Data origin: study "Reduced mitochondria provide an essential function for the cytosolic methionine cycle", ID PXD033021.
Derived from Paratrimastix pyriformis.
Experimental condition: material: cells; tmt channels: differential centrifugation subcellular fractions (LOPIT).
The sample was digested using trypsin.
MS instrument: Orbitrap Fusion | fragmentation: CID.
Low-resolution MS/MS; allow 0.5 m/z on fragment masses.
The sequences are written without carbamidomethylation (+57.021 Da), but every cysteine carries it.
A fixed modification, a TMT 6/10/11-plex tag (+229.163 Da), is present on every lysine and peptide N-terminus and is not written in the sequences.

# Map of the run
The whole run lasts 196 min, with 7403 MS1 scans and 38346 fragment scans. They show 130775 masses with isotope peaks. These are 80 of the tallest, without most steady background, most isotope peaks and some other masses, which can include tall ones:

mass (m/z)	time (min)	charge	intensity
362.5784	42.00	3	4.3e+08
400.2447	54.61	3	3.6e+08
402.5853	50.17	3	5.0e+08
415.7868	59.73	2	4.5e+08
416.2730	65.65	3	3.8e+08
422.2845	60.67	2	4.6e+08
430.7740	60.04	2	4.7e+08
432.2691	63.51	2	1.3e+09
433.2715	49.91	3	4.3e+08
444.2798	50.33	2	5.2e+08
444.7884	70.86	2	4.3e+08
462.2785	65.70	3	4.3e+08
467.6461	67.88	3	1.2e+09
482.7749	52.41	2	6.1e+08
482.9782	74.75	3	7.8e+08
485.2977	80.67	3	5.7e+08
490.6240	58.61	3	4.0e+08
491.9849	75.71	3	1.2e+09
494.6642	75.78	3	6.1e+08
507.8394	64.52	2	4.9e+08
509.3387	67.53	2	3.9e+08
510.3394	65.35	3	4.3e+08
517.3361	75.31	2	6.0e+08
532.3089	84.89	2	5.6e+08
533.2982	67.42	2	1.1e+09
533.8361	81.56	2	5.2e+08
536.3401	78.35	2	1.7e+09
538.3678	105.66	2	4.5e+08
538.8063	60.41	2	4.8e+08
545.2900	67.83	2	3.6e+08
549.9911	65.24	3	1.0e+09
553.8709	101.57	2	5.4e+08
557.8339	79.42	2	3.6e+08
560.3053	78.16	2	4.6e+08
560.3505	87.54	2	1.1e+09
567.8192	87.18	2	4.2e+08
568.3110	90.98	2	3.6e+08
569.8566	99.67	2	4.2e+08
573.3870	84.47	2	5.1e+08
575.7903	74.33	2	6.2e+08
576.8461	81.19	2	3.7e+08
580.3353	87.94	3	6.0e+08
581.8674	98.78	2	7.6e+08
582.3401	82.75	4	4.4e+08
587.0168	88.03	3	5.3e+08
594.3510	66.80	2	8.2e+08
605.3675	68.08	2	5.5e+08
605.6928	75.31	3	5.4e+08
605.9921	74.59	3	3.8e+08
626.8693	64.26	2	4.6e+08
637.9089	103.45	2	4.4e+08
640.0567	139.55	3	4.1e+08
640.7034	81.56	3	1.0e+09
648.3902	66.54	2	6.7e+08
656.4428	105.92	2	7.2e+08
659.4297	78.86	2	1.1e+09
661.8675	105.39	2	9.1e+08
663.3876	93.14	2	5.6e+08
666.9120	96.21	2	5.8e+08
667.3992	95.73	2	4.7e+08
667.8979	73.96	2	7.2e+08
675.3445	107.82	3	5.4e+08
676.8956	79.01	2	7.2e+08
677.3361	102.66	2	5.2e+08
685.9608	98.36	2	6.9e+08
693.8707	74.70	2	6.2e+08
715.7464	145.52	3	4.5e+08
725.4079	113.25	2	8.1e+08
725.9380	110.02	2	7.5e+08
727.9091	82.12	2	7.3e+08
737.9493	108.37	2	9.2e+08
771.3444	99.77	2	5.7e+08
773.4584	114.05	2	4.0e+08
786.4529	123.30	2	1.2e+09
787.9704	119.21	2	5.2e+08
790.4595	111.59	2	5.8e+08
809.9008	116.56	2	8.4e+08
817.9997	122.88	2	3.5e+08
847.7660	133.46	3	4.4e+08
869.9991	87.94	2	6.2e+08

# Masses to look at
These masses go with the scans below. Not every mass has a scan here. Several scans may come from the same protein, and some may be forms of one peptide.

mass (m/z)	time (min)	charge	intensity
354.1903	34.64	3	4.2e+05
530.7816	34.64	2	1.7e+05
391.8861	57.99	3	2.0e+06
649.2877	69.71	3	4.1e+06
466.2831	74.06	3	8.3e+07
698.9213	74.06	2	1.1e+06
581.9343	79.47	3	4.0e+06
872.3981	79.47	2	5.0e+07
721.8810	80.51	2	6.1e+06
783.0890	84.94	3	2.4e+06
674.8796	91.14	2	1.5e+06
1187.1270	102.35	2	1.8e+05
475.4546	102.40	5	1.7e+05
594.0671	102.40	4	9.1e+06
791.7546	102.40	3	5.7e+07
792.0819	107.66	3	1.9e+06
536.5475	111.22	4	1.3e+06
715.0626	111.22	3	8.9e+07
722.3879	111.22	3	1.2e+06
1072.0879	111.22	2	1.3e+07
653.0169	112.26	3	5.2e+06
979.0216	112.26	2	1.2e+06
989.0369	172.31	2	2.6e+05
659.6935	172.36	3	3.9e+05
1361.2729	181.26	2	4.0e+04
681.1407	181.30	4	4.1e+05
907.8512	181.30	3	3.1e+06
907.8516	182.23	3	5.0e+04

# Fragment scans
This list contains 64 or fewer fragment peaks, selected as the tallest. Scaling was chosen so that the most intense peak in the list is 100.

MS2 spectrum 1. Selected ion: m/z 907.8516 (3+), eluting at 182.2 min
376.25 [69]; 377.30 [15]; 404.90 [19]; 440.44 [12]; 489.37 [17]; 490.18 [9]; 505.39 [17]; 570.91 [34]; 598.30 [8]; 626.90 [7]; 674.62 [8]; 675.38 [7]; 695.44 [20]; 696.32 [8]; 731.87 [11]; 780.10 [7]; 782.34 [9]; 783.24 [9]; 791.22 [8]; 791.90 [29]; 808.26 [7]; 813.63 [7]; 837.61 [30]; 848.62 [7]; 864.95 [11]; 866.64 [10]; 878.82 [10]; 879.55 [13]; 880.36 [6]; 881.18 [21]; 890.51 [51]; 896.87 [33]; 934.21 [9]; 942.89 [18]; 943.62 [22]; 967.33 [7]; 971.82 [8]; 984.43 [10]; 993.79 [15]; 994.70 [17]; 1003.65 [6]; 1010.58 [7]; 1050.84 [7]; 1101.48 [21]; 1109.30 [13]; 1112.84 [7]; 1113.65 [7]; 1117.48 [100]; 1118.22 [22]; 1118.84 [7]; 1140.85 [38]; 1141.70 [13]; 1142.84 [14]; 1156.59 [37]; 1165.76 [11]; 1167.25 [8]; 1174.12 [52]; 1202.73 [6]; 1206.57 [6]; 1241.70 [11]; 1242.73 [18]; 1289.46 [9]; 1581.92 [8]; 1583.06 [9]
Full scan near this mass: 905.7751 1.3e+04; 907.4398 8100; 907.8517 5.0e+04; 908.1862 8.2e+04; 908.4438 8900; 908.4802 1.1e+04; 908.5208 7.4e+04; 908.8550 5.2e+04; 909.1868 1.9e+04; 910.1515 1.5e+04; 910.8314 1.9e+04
Peptide matches:
#1 IAPAILANFPGSVEQFYNALK (confidence 99%)
Protein: Fe-hydrogenase (PAPYR_6388, A0ABQ8UFD4)
Labelled peaks:
  1117.48 b19^2
  376.25 y1
  1174.12 b20^2
  1140.85 b9
  570.91 b9^2
  837.61 y5
  791.90 y12^2
  695.44 b5
  404.90 b6^2
  942.89 b16^2
  489.37 y2
  377.30 y1 13C
  993.79 b8
  879.55 b7
  1141.70 b9 13C
  440.44 b7^2
  1241.70 y8
  864.95 y13^2
  984.43 y6
  934.21 b16-H2O^2
  1583.06 y12 13C
  674.62 y4
  1581.92 y12
  696.32 b5 13C
  880.36 b7 13C

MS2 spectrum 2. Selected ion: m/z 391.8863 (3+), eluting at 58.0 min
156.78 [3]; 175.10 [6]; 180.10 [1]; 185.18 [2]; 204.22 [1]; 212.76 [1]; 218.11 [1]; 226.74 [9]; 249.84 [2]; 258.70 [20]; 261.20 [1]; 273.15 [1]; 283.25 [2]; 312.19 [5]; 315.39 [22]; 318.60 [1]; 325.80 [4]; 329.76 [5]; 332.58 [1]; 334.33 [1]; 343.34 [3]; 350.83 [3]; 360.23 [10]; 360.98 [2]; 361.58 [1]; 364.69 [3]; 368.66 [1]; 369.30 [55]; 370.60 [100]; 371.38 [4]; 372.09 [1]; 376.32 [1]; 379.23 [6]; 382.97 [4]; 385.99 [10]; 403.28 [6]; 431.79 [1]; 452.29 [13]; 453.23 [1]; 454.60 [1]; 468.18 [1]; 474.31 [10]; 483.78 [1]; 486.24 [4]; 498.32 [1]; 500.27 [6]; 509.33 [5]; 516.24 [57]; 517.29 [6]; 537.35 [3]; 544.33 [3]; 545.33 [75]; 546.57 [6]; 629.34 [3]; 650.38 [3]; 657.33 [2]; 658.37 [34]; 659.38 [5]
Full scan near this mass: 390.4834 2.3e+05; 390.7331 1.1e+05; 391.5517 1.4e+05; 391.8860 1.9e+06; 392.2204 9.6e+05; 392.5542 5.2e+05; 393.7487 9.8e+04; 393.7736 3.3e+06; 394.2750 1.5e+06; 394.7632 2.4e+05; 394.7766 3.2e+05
Peptide matches:
#1 LMAIM(ox)GHR (confidence 99%)
Protein: Fe-hydrogenase (PAPYR_6388, A0ABQ8UFD4)
Labelled peaks:
  545.33 b3
  516.24 y4
  369.30 y3
  658.37 b4
  315.39 y5^2
  258.70 y4^2
  474.31 b2
  385.99 precursor-H2O^3
  403.28 b5^2
  175.10 y1
  500.27 b7^2
  312.19 y2
  329.76 b4^2
  659.38 b4 13C
  343.34 b1
  350.83 y6^2
  629.34 y5
  185.18 y3^2

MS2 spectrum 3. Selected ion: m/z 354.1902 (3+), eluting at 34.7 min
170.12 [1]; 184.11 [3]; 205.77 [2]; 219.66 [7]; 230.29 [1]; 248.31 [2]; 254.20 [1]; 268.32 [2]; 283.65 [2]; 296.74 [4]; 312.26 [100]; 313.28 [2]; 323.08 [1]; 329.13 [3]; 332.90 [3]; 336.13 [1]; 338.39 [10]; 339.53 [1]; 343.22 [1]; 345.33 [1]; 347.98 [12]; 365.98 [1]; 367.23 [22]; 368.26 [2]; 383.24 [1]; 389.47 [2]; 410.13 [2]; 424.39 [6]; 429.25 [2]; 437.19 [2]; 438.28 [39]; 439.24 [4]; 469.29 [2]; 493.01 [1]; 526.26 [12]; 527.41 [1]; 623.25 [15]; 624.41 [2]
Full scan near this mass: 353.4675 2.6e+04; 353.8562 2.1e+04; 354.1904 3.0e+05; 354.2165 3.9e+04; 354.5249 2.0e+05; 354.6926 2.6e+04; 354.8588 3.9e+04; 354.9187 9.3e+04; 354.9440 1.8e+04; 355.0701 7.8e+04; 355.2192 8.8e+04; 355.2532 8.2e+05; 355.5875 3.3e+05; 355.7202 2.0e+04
Peptide matches:
#1 HAPGMYR (confidence 98%)
Protein: Fe-hydrogenase (PAPYR_6388, A0ABQ8UFD4)
Labelled peaks:
  312.26 y5^2
  438.28 b2
  367.23 b1
  623.25 y5
  347.98 y6^2
  526.26 y4
  338.39 y2
  219.66 b2^2
  296.74 b4^2
  439.24 b2 13C
  184.11 b1^2
  469.29 y3
  624.41 y5 13C
  368.26 b1 13C
  527.41 y4 13C

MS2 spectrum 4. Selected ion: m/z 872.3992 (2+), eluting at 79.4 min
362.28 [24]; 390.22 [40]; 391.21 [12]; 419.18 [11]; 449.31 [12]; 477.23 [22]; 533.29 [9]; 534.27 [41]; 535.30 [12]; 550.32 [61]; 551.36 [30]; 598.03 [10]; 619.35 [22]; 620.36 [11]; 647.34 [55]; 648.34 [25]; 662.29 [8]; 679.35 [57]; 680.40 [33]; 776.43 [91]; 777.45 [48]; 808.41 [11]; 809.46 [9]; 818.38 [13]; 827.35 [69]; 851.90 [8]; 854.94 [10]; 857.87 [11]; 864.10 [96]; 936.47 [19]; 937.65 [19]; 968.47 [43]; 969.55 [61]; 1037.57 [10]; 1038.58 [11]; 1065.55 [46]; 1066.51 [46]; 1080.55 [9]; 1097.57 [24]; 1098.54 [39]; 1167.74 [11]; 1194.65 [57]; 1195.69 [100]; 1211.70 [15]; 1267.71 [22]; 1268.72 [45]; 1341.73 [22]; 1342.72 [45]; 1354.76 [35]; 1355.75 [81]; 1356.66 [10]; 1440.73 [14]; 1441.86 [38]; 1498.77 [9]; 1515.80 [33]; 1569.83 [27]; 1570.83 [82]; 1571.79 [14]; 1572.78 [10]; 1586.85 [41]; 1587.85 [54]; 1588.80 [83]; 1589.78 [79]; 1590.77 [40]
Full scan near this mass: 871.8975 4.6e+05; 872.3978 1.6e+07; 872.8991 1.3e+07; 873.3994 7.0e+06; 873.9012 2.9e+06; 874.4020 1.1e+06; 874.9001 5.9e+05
Peptide matches:
#1 CSGIECEEFVER (confidence 99%)
Protein: Fe-hydrogenase (PAPYR_6388, A0ABQ8UFD4)
Labelled peaks:
  776.43 b5
  550.32 y4
  1194.65 b8
  679.35 y5
  647.34 b4
  777.45 b5 13C
  1065.55 b7
  968.47 y7
  534.27 b3
  390.22 b1
  1354.76 y11
  680.40 y5 13C
  551.36 y4 13C
  1569.83 b11
  648.34 b4 13C
  1097.57 y8
  362.28 a1
  477.23 b2
  1267.71 y10
  1341.73 b9
  619.35 a4
  936.47 b6
  1440.73 b10
  535.30 b3 13C
  391.21 b1 13C
  449.31 a2
  808.41 y6
  1080.55 y8-NH3
  533.29 y4-NH3
  662.29 y5-NH3

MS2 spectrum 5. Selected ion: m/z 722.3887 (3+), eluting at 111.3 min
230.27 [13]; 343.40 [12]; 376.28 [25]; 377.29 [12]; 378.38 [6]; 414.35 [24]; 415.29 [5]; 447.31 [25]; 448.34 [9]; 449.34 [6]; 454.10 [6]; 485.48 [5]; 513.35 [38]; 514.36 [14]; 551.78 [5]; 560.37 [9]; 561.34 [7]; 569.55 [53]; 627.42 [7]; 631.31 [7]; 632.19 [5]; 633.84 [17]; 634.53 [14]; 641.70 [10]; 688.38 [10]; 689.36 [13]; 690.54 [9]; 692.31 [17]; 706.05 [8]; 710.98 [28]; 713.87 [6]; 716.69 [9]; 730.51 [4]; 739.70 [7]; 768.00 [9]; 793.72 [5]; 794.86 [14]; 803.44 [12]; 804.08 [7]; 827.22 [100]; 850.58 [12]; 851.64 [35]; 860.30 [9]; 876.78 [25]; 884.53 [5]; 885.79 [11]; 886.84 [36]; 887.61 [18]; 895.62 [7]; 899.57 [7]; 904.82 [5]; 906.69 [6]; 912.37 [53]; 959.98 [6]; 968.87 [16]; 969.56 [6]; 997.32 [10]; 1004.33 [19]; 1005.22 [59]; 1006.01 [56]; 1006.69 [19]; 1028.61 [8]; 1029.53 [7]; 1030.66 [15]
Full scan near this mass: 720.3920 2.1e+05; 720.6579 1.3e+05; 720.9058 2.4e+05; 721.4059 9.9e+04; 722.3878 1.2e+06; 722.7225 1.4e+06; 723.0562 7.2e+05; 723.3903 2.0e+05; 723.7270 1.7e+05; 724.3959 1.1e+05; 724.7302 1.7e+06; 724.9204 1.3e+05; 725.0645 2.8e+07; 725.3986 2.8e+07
Peptide matches: unidentified

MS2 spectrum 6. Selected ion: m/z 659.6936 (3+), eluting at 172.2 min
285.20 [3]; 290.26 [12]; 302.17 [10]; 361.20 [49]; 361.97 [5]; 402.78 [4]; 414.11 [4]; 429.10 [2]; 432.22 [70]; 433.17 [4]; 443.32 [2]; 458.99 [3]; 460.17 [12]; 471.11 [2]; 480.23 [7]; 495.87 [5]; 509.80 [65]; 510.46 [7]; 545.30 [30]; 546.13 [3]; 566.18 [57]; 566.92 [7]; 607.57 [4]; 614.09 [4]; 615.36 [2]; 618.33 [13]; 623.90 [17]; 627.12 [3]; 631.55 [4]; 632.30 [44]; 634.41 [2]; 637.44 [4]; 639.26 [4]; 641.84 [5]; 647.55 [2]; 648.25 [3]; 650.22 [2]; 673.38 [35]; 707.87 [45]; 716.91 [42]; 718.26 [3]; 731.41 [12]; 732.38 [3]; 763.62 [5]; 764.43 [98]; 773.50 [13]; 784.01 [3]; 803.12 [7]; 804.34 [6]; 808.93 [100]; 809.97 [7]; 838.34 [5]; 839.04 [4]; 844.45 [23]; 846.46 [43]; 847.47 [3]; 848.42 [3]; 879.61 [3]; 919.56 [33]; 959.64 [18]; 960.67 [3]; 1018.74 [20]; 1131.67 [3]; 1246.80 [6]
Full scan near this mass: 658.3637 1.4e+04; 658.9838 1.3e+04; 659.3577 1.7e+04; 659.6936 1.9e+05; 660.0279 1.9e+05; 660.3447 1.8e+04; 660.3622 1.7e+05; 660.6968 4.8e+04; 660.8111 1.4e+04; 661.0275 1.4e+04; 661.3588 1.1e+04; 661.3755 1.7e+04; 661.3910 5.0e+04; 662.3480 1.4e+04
Peptide matches:
#1 ALGFWDVIDVSLAADR (confidence 99%)
Protein: Fe-hydrogenase (PAPYR_6388, A0ABQ8UFD4)
Labelled peaks:
  808.93 b13^2
  764.43 b12-H2O^2
  432.22 y4
  509.80 b7^2
  566.18 b8^2
  361.20 y3
  707.87 b11-H2O^2
  632.30 y6
  846.46 y8
  716.91 b11^2
  673.38 b10^2
  919.56 b6
  545.30 y5
  844.45 b14^2
  1018.74 b7
  959.64 y9
  623.90 b9^2
  618.33 b4
  773.50 b12^2 or y14-H2O^2
  290.26 y2
  460.17 b6^2
  731.41 y7
  480.23 y9^2
  1246.80 b9
  839.04 y15^2
  433.17 y4 13C
  960.67 y9 13C
  546.13 y5 13C
  732.38 y7 13C
  847.47 y8 13C
  1131.67 b8
  443.32 a3

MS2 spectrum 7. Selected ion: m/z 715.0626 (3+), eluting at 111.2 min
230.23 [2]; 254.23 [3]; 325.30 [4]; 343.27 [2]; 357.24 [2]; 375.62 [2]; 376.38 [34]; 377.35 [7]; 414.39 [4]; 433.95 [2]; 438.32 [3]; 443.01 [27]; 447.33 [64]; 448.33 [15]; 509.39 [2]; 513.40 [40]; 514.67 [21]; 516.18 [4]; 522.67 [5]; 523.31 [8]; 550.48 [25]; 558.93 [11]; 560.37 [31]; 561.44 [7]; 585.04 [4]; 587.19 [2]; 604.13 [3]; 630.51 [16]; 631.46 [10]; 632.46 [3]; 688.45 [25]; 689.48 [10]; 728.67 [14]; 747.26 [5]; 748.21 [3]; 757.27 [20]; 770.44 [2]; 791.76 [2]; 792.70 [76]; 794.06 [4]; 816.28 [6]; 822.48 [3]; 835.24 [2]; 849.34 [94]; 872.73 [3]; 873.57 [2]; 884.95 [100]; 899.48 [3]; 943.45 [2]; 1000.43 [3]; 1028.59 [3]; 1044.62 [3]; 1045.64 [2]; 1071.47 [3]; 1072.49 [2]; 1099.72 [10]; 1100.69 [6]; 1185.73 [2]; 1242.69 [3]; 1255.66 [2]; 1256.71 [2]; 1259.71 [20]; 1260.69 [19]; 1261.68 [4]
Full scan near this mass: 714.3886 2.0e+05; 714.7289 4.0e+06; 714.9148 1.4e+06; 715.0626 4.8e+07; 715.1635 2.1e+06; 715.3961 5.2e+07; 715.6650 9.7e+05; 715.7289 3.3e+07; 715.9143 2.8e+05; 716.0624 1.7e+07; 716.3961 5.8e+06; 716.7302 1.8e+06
Peptide matches:
#1 LAVPCEEACPVGAIAK (confidence 99%)
Protein: Fe-hydrogenase (PAPYR_6388, A0ABQ8UFD4)
Labelled peaks:
  884.95 b15^2
  849.34 b14^2
  792.70 b13^2
  447.33 y2
  513.40 b3
  376.38 y1
  560.37 y3
  443.01 y7^2
  688.45 y5
  550.48 b8^2
  514.67 y8-NH3^2 or b7^2
  1259.71 b9
  757.27 b12^2
  1260.69 b9 13C
  630.51 b9^2
  448.33 y2 13C
  728.67 b11^2
  689.48 y5 13C
  1099.72 b8
  561.44 y3 13C
  377.35 y1 13C
  816.28 y13^2
  1100.69 b8 13C
  414.39 b2
  1028.59 b7
  899.48 b6
  1044.62 y8
  770.44 b5
  1045.64 y8 13C
  343.27 b1

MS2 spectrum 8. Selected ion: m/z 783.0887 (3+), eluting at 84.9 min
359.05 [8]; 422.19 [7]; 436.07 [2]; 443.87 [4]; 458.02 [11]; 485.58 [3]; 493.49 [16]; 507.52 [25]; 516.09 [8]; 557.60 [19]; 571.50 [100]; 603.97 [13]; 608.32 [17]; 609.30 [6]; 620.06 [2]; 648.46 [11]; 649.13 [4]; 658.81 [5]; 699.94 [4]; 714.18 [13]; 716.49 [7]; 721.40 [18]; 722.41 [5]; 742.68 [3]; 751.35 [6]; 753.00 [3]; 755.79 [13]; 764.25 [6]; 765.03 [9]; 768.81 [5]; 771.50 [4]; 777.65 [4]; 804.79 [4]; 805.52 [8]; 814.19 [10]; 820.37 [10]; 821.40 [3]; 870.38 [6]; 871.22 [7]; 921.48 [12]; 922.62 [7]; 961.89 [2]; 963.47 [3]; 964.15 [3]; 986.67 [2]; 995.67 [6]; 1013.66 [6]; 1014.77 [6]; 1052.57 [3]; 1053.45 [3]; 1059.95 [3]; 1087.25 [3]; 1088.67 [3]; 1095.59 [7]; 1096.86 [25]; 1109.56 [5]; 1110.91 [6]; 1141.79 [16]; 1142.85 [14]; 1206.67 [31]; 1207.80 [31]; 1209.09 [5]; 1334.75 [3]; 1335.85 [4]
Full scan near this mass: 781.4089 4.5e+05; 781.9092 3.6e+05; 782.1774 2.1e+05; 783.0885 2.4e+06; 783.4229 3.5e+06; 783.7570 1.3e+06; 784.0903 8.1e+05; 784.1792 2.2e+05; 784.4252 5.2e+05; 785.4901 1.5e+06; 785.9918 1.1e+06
Peptide matches:
#1 EKPTVQPGMTVLGESCR (confidence 99%)
Protein: Fe-hydrogenase (PAPYR_6388, A0ABQ8UFD4)
Labelled peaks:
  571.50 b6^2
  1206.67 y11
  507.52 b5^2
  721.40 y6
  608.32 y5
  1141.79 b6
  1142.85 b6 13C
  714.18 b9^2
  755.79 b10-H2O^2 or b10-NH3^2
  603.97 y11^2
  921.48 y8
  648.46 b8^2
  458.02 b4^2
  814.19 b11^2
  820.37 y7
  422.19 y3
  922.62 y8 13C
  716.49 b2
  609.30 y5 13C
  1013.66 b5
  722.41 y6 13C
  1109.56 y10
  1052.57 y9
  1334.75 y12
  1087.25 b16^2
  821.40 y7 13C
  1053.45 y9 13C
  620.06 b7^2

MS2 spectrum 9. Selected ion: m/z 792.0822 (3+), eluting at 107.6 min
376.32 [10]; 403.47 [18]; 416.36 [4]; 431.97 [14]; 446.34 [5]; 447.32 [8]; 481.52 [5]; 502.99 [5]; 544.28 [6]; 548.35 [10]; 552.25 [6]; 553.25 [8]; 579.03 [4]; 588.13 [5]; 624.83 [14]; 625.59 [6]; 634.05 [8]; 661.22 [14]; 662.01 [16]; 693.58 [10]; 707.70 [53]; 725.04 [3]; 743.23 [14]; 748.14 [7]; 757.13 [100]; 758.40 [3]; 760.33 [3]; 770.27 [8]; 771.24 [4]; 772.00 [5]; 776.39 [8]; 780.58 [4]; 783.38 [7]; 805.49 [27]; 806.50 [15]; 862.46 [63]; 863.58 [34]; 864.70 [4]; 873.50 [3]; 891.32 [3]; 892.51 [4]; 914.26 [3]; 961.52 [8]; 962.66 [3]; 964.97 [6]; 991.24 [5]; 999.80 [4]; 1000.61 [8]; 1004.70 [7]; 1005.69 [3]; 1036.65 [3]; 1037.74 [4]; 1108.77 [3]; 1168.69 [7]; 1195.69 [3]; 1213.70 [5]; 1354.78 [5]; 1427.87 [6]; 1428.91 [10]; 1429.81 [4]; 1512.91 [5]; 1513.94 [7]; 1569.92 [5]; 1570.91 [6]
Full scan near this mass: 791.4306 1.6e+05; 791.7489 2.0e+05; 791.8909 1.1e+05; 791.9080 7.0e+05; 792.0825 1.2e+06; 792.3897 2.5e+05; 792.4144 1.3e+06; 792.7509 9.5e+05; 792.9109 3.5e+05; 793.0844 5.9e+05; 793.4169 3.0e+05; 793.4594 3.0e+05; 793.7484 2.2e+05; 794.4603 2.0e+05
Peptide matches:
#1 HAN(deam)PELLTCFVGPCTAK (confidence 50%)
Protein: Fe-hydrogenase (PAPYR_6388, A0ABQ8UFD4), if the peptide is right
Labelled peaks:
  757.13 b11^2
  862.46 y6
  707.70 b10^2
  863.58 y6 13C
  805.49 y5
  403.47 y5^2
  806.50 y5 13C
  624.83 b9-H2O^2
  431.97 y6^2
  548.35 y3
  376.32 y1
  447.32 y2
  776.39 b12-H2O^2
  961.52 y7
  634.05 b9^2
  553.25 b3
  1004.70 y16^2
  1569.92 b12
  1512.91 b11
  892.51 b6
  962.66 y7 13C

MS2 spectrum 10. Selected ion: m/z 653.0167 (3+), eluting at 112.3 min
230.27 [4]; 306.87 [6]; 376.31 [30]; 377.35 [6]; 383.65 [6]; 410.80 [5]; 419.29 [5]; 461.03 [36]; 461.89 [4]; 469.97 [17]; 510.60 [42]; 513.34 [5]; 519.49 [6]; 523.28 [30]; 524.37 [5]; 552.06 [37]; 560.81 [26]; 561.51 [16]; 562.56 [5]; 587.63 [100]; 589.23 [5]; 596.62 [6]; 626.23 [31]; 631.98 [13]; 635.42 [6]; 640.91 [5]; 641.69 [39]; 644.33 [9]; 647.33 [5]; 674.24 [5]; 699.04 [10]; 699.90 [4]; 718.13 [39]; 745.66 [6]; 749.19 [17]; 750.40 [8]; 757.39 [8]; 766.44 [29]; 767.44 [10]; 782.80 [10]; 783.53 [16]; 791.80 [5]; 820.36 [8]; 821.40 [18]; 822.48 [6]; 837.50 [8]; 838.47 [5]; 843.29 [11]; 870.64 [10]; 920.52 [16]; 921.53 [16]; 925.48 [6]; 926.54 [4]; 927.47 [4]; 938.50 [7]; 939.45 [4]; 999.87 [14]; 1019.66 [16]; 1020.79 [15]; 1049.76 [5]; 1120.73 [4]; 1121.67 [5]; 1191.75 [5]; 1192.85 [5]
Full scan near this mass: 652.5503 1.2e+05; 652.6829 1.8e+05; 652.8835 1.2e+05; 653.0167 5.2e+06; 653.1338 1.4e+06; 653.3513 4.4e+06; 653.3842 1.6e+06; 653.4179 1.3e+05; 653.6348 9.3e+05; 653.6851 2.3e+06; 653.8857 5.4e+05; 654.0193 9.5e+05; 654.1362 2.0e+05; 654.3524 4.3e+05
Peptide matches:
#1 DTIDFVVTANEM(ox)K (confidence 99%)
Protein: Fe-hydrogenase (PAPYR_6388, A0ABQ8UFD4)
Labelled peaks:
  587.63 b9-H2O^2
  510.60 b7^2
  718.13 b11^2
  552.06 b8-H2O^2
  461.03 b6^2
  376.31 y1
  523.28 y2
  766.44 y4
  560.81 b8^2
  821.40 b5
  469.97 y6^2
  920.52 b6
  1019.66 b7
  767.44 y4 13C
  644.33 b10-H2O^2
  837.50 y5
  938.50 y6
  377.35 y1 13C
  519.49 y7^2
  635.42 y3-NH3
  822.48 b5 13C
  674.24 b4
  838.47 y5 13C
  1191.75 b9
  419.29 y5^2
  524.37 y2 13C
  1192.85 b9 13C
  1120.73 b8
  939.45 y6 13C

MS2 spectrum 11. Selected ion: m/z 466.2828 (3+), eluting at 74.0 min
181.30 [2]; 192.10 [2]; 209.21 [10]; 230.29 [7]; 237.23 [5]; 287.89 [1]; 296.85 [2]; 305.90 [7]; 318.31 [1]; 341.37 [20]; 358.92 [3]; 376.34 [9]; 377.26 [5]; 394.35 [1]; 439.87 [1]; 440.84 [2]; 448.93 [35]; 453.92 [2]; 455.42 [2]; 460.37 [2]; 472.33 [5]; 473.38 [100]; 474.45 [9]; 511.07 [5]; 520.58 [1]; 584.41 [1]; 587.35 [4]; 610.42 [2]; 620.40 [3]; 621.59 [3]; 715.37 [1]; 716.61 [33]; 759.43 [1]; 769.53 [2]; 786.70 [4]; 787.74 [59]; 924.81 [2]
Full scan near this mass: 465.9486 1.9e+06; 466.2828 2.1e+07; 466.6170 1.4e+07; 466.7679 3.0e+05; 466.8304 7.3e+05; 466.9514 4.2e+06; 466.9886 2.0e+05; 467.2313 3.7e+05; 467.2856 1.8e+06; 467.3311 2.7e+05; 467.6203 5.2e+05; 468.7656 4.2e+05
Peptide matches:
#1 FPIEAHPK (confidence 99%)
Protein: Fe-hydrogenase (PAPYR_6388, A0ABQ8UFD4)
Labelled peaks:
  473.38 y2
  787.74 b5
  716.61 b4
  341.37 y4^2
  376.34 y1
  305.90 y3^2
  237.23 y2^2
  511.07 y7^2
  587.35 b3
  358.92 b4^2
  460.37 precursor-H2O^3

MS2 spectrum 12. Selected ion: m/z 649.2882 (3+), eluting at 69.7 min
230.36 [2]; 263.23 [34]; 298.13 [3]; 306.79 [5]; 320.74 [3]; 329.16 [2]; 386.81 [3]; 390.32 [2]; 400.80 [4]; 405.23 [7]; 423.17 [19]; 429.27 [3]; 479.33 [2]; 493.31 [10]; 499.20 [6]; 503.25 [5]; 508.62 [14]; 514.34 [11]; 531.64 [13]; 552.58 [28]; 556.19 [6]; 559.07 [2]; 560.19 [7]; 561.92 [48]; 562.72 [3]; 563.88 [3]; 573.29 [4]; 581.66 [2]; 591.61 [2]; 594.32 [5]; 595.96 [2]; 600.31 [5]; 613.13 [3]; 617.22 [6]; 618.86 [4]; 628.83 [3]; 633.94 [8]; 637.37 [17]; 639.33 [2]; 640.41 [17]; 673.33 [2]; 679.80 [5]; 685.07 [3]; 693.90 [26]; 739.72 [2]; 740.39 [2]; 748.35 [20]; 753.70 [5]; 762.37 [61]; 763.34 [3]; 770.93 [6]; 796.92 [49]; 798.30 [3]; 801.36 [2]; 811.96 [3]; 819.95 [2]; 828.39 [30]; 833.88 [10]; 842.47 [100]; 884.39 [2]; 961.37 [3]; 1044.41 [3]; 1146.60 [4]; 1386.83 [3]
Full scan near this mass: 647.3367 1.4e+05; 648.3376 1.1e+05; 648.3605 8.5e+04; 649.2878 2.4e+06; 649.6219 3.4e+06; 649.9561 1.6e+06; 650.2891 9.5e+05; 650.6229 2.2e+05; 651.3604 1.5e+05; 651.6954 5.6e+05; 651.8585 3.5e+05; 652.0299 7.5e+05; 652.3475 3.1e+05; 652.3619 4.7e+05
Peptide matches:
#1 CIHCGQCQLHCPF (confidence 99%)
Protein: Fe-hydrogenase (PAPYR_6388, A0ABQ8UFD4)
Labelled peaks:
  842.47 b11^2
  762.37 b10^2
  561.92 b11^3
  263.23 y2
  693.90 b9^2
  423.17 y3
  640.41 b3
  637.37 b8^2
  508.62 b10^3
  493.31 b6^2
  560.19 y4
  405.23 y3-H2O
  503.25 b2
  1146.60 y9
  400.80 b4^2
  573.29 b7^2
  961.37 y7
  1386.83 b9
  320.74 b3^2
  429.27 b5^2
  390.32 b1
  801.36 y6
  673.33 y5

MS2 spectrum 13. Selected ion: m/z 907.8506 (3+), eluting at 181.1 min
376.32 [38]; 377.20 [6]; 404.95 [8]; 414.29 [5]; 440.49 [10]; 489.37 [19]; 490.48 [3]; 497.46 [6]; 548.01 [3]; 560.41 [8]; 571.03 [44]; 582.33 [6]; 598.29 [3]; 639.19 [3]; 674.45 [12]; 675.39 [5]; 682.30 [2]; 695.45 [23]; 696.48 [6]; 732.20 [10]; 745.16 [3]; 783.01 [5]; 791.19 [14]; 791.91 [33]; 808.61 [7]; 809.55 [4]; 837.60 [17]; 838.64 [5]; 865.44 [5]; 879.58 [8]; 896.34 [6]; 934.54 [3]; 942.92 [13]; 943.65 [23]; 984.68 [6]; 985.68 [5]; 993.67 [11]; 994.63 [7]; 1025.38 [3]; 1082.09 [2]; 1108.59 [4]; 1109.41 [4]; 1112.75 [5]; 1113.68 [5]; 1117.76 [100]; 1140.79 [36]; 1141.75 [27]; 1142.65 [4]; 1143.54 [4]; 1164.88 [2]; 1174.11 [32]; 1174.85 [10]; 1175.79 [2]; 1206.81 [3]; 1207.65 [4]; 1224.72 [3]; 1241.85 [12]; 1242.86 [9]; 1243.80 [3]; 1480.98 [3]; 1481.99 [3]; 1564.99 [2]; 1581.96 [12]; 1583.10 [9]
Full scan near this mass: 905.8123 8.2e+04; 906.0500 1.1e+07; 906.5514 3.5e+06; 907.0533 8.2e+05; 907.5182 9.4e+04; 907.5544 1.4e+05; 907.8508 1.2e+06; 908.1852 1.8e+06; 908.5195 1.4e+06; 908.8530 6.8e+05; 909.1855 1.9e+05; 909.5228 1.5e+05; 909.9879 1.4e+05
Same precursor as scan 1. Shared peaks include scan 1's y1, y2, y4, y5, y6, y8, y12 and y12^2.
Peptide matches:
#1 IAPAILANFPGSVEQFYNALK (confidence 99%)
Protein: Fe-hydrogenase (PAPYR_6388, A0ABQ8UFD4)
Labelled peaks:
  571.03 b9^2
  376.32 y1
  1140.79 b9
  791.91 y12^2
  1174.11 b20^2
  1141.75 b9 13C
  695.45 b5
  489.37 y2
  837.60 y5
  942.92 b16^2
  674.45 y4
  1581.96 y12
  1241.85 y8
  993.67 b8
  732.20 b13-H2O^2
  440.49 b7^2
  1242.86 y8 13C
  1583.10 y12 13C
  879.58 b7
  560.41 y3
  994.63 b8 13C
  808.61 b6
  696.48 b5 13C
  984.68 y6
  582.33 b4
  377.20 y1 13C
  838.64 y5 13C
  985.68 y6 13C
  675.39 y4 13C
  414.29 b2
  809.55 b6 13C
  490.48 y2 13C
  1480.98 b13
  1224.72 y8-NH3

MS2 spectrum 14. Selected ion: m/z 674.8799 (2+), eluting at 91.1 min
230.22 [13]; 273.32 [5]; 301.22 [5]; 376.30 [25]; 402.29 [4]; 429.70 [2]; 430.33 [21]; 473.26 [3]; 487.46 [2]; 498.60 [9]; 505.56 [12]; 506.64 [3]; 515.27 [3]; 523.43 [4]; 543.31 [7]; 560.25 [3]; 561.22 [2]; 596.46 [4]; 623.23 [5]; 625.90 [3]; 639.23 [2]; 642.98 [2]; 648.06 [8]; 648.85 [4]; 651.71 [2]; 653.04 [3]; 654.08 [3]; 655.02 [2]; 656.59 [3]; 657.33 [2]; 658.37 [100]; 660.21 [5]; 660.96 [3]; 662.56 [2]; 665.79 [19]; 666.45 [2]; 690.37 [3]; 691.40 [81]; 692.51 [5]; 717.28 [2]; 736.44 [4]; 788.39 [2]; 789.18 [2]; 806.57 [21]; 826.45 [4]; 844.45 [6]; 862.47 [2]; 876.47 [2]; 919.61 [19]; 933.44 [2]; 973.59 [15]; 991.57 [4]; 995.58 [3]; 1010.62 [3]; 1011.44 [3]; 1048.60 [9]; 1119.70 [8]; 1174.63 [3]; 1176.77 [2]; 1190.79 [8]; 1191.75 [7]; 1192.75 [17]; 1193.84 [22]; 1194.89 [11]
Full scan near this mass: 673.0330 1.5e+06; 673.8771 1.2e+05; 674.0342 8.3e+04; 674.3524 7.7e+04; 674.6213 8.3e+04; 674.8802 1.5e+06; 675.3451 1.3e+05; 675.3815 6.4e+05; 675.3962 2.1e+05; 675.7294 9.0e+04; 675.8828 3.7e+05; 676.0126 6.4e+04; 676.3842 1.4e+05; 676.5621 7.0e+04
Peptide matches:
#1 AEIDWEK (confidence 99%)
Protein: Fe-hydrogenase (PAPYR_6388, A0ABQ8UFD4)
Labelled peaks:
  658.37 b4
  691.40 y3
  376.30 y1
  430.33 b2
  806.57 y4
  665.79 precursor-H2O^2
  919.61 y5
  973.59 b6
  1048.60 y6
  543.31 b3
  844.45 b5
  301.22 b1
  692.51 y3 13C
  273.32 a1
  402.29 a2
  826.45 b5-H2O
  788.39 y4-H2O

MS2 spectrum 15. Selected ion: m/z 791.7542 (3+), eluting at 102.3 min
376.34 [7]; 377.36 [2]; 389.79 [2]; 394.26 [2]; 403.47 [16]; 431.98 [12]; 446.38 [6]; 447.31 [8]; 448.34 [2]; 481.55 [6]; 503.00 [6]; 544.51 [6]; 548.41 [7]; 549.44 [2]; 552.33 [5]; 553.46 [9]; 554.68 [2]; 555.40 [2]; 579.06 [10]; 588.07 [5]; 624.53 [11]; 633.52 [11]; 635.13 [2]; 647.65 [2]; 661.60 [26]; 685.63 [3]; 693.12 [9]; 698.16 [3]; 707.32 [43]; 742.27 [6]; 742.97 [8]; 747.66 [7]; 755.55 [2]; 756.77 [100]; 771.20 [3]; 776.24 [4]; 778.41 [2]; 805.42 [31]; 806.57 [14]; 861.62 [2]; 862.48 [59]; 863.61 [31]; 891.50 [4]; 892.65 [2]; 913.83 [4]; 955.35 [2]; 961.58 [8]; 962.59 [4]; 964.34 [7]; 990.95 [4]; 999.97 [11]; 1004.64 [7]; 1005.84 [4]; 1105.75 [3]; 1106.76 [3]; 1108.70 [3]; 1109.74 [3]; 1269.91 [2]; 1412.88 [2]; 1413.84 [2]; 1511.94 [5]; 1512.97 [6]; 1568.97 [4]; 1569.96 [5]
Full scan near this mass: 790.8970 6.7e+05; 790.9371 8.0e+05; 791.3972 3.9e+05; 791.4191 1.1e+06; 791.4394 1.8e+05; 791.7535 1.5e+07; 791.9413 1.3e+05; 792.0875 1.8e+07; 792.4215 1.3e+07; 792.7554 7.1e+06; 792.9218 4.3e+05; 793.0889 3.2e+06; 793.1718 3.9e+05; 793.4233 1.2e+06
Peptide matches:
#1 HANPELLTCFVGPCTAK (confidence 99%)
Protein: Fe-hydrogenase (PAPYR_6388, A0ABQ8UFD4)
Labelled peaks:
  756.77 b11^2
  862.48 y6
  707.32 b10^2
  863.61 y6 13C
  805.42 y5
  403.47 y5^2
  806.57 y5 13C
  431.98 y6^2
  633.52 b9^2
  999.97 b16^2
  624.53 b9-H2O^2
  553.46 b8^2
  961.58 y7
  447.31 y2
  1004.64 b7
  548.41 y3
  376.34 y1
  544.51 b8-H2O^2
  446.38 b6^2
  503.00 b7^2
  552.33 b3
  1511.94 b11
  891.50 b6
  962.59 y7 13C
  1568.97 b12
  1105.75 b8
  1108.70 y8
  685.63 y10^2
  1106.76 b8 13C
  635.13 y9^2
  389.79 b5^2
  892.65 b6 13C
  549.44 y3 13C
  377.36 y1 13C
  778.41 b5
  1412.88 b10
  448.34 y2 13C

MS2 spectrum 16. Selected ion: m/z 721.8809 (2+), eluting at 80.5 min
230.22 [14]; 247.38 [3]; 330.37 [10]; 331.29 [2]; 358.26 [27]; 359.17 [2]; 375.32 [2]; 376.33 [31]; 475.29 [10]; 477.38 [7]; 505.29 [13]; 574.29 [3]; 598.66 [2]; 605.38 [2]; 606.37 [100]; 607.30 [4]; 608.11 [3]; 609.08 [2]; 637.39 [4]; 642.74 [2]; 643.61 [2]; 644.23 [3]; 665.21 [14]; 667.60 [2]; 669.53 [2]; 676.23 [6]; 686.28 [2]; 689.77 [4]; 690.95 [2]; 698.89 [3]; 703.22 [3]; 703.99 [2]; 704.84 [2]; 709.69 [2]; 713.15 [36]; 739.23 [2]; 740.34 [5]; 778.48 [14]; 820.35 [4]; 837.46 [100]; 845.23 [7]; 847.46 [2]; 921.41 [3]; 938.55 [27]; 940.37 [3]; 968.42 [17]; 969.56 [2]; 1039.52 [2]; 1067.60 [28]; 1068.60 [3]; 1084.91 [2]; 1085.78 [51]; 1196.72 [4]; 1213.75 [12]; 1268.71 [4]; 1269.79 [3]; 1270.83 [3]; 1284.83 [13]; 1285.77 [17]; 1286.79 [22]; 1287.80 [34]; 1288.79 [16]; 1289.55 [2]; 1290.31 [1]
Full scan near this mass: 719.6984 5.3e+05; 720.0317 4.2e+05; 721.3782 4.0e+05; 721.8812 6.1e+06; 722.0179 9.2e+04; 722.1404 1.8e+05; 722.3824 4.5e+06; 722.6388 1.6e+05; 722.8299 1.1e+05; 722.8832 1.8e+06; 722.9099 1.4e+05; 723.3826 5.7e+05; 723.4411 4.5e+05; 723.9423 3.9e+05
Peptide matches:
#1 QFCGDMVK (confidence 99%)
Protein: Fe-hydrogenase (PAPYR_6388, A0ABQ8UFD4)
Labelled peaks:
  837.46 b5
  606.37 y3
  1085.78 y7
  713.15 precursor-H2O^2
  376.33 y1
  1067.60 b7 or y7-H2O
  358.26 b1
  938.55 y6
  968.42 b6
  778.48 y5
  665.21 b3
  505.29 b2
  330.37 a1
  475.29 y2
  477.38 a2
  637.39 a3
  820.35 b5-NH3
  607.30 y3 13C
  940.37 a6
  921.41 y6-NH3
  969.56 b6 13C
  359.17 b1 13C

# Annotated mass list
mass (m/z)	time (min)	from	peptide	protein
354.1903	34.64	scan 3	HAPGMYR	Fe-hydrogenase (A0ABQ8UFD4)
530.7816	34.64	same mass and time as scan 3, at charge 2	HAPGMYR	Fe-hydrogenase (A0ABQ8UFD4)
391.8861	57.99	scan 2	LMAIM(ox)GHR	Fe-hydrogenase (A0ABQ8UFD4)
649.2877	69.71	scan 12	CIHCGQCQLHCPF	Fe-hydrogenase (A0ABQ8UFD4)
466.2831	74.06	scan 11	FPIEAHPK	Fe-hydrogenase (A0ABQ8UFD4)
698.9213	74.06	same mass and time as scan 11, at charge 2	FPIEAHPK	Fe-hydrogenase (A0ABQ8UFD4)
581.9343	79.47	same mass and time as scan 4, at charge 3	CSGIECEEFVER	Fe-hydrogenase (A0ABQ8UFD4)
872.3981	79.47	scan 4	CSGIECEEFVER	Fe-hydrogenase (A0ABQ8UFD4)
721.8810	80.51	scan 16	QFCGDMVK	Fe-hydrogenase (A0ABQ8UFD4)
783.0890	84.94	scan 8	EKPTVQPGMTVLGESCR	Fe-hydrogenase (A0ABQ8UFD4)
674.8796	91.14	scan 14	AEIDWEK	Fe-hydrogenase (A0ABQ8UFD4)
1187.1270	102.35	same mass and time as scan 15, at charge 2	HANPELLTCFVGPCTAK	Fe-hydrogenase (A0ABQ8UFD4)
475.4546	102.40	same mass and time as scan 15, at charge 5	HANPELLTCFVGPCTAK	Fe-hydrogenase (A0ABQ8UFD4)
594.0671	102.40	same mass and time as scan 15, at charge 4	HANPELLTCFVGPCTAK	Fe-hydrogenase (A0ABQ8UFD4)
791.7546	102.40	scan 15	HANPELLTCFVGPCTAK	Fe-hydrogenase (A0ABQ8UFD4)
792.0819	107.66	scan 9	HAN(deam)PELLTCFVGPCTAK (uncertain)	Fe-hydrogenase (A0ABQ8UFD4), if the peptide is right
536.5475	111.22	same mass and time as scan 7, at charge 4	LAVPCEEACPVGAIAK	Fe-hydrogenase (A0ABQ8UFD4)
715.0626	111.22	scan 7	LAVPCEEACPVGAIAK	Fe-hydrogenase (A0ABQ8UFD4)
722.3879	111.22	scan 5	no label	-
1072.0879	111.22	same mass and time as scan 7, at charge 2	LAVPCEEACPVGAIAK	Fe-hydrogenase (A0ABQ8UFD4)
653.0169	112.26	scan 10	DTIDFVVTANEM(ox)K	Fe-hydrogenase (A0ABQ8UFD4)
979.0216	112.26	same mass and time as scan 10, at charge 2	DTIDFVVTANEM(ox)K	Fe-hydrogenase (A0ABQ8UFD4)
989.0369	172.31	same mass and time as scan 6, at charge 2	ALGFWDVIDVSLAADR	Fe-hydrogenase (A0ABQ8UFD4)
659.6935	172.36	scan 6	ALGFWDVIDVSLAADR	Fe-hydrogenase (A0ABQ8UFD4)
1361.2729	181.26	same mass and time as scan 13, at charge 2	IAPAILANFPGSVEQFYNALK	Fe-hydrogenase (A0ABQ8UFD4)
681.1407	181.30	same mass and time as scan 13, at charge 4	IAPAILANFPGSVEQFYNALK	Fe-hydrogenase (A0ABQ8UFD4)
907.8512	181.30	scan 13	IAPAILANFPGSVEQFYNALK	Fe-hydrogenase (A0ABQ8UFD4)
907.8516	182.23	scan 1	IAPAILANFPGSVEQFYNALK	Fe-hydrogenase (A0ABQ8UFD4)

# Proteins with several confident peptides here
- Scans 1, 2, 3, 4, 6, 7, 8, 10, 11, 12, 13, 14, 15 and 16: 13 peptides of Fe-hydrogenase (PAPYR_6388, A0ABQ8UFD4). These scans cover residues 55-62, 83-90, 112-128, 190-205, 211-230, 256-304, 328-334, 344-368 and 377-389 of its 626 residues. Scan 9 may belong here too.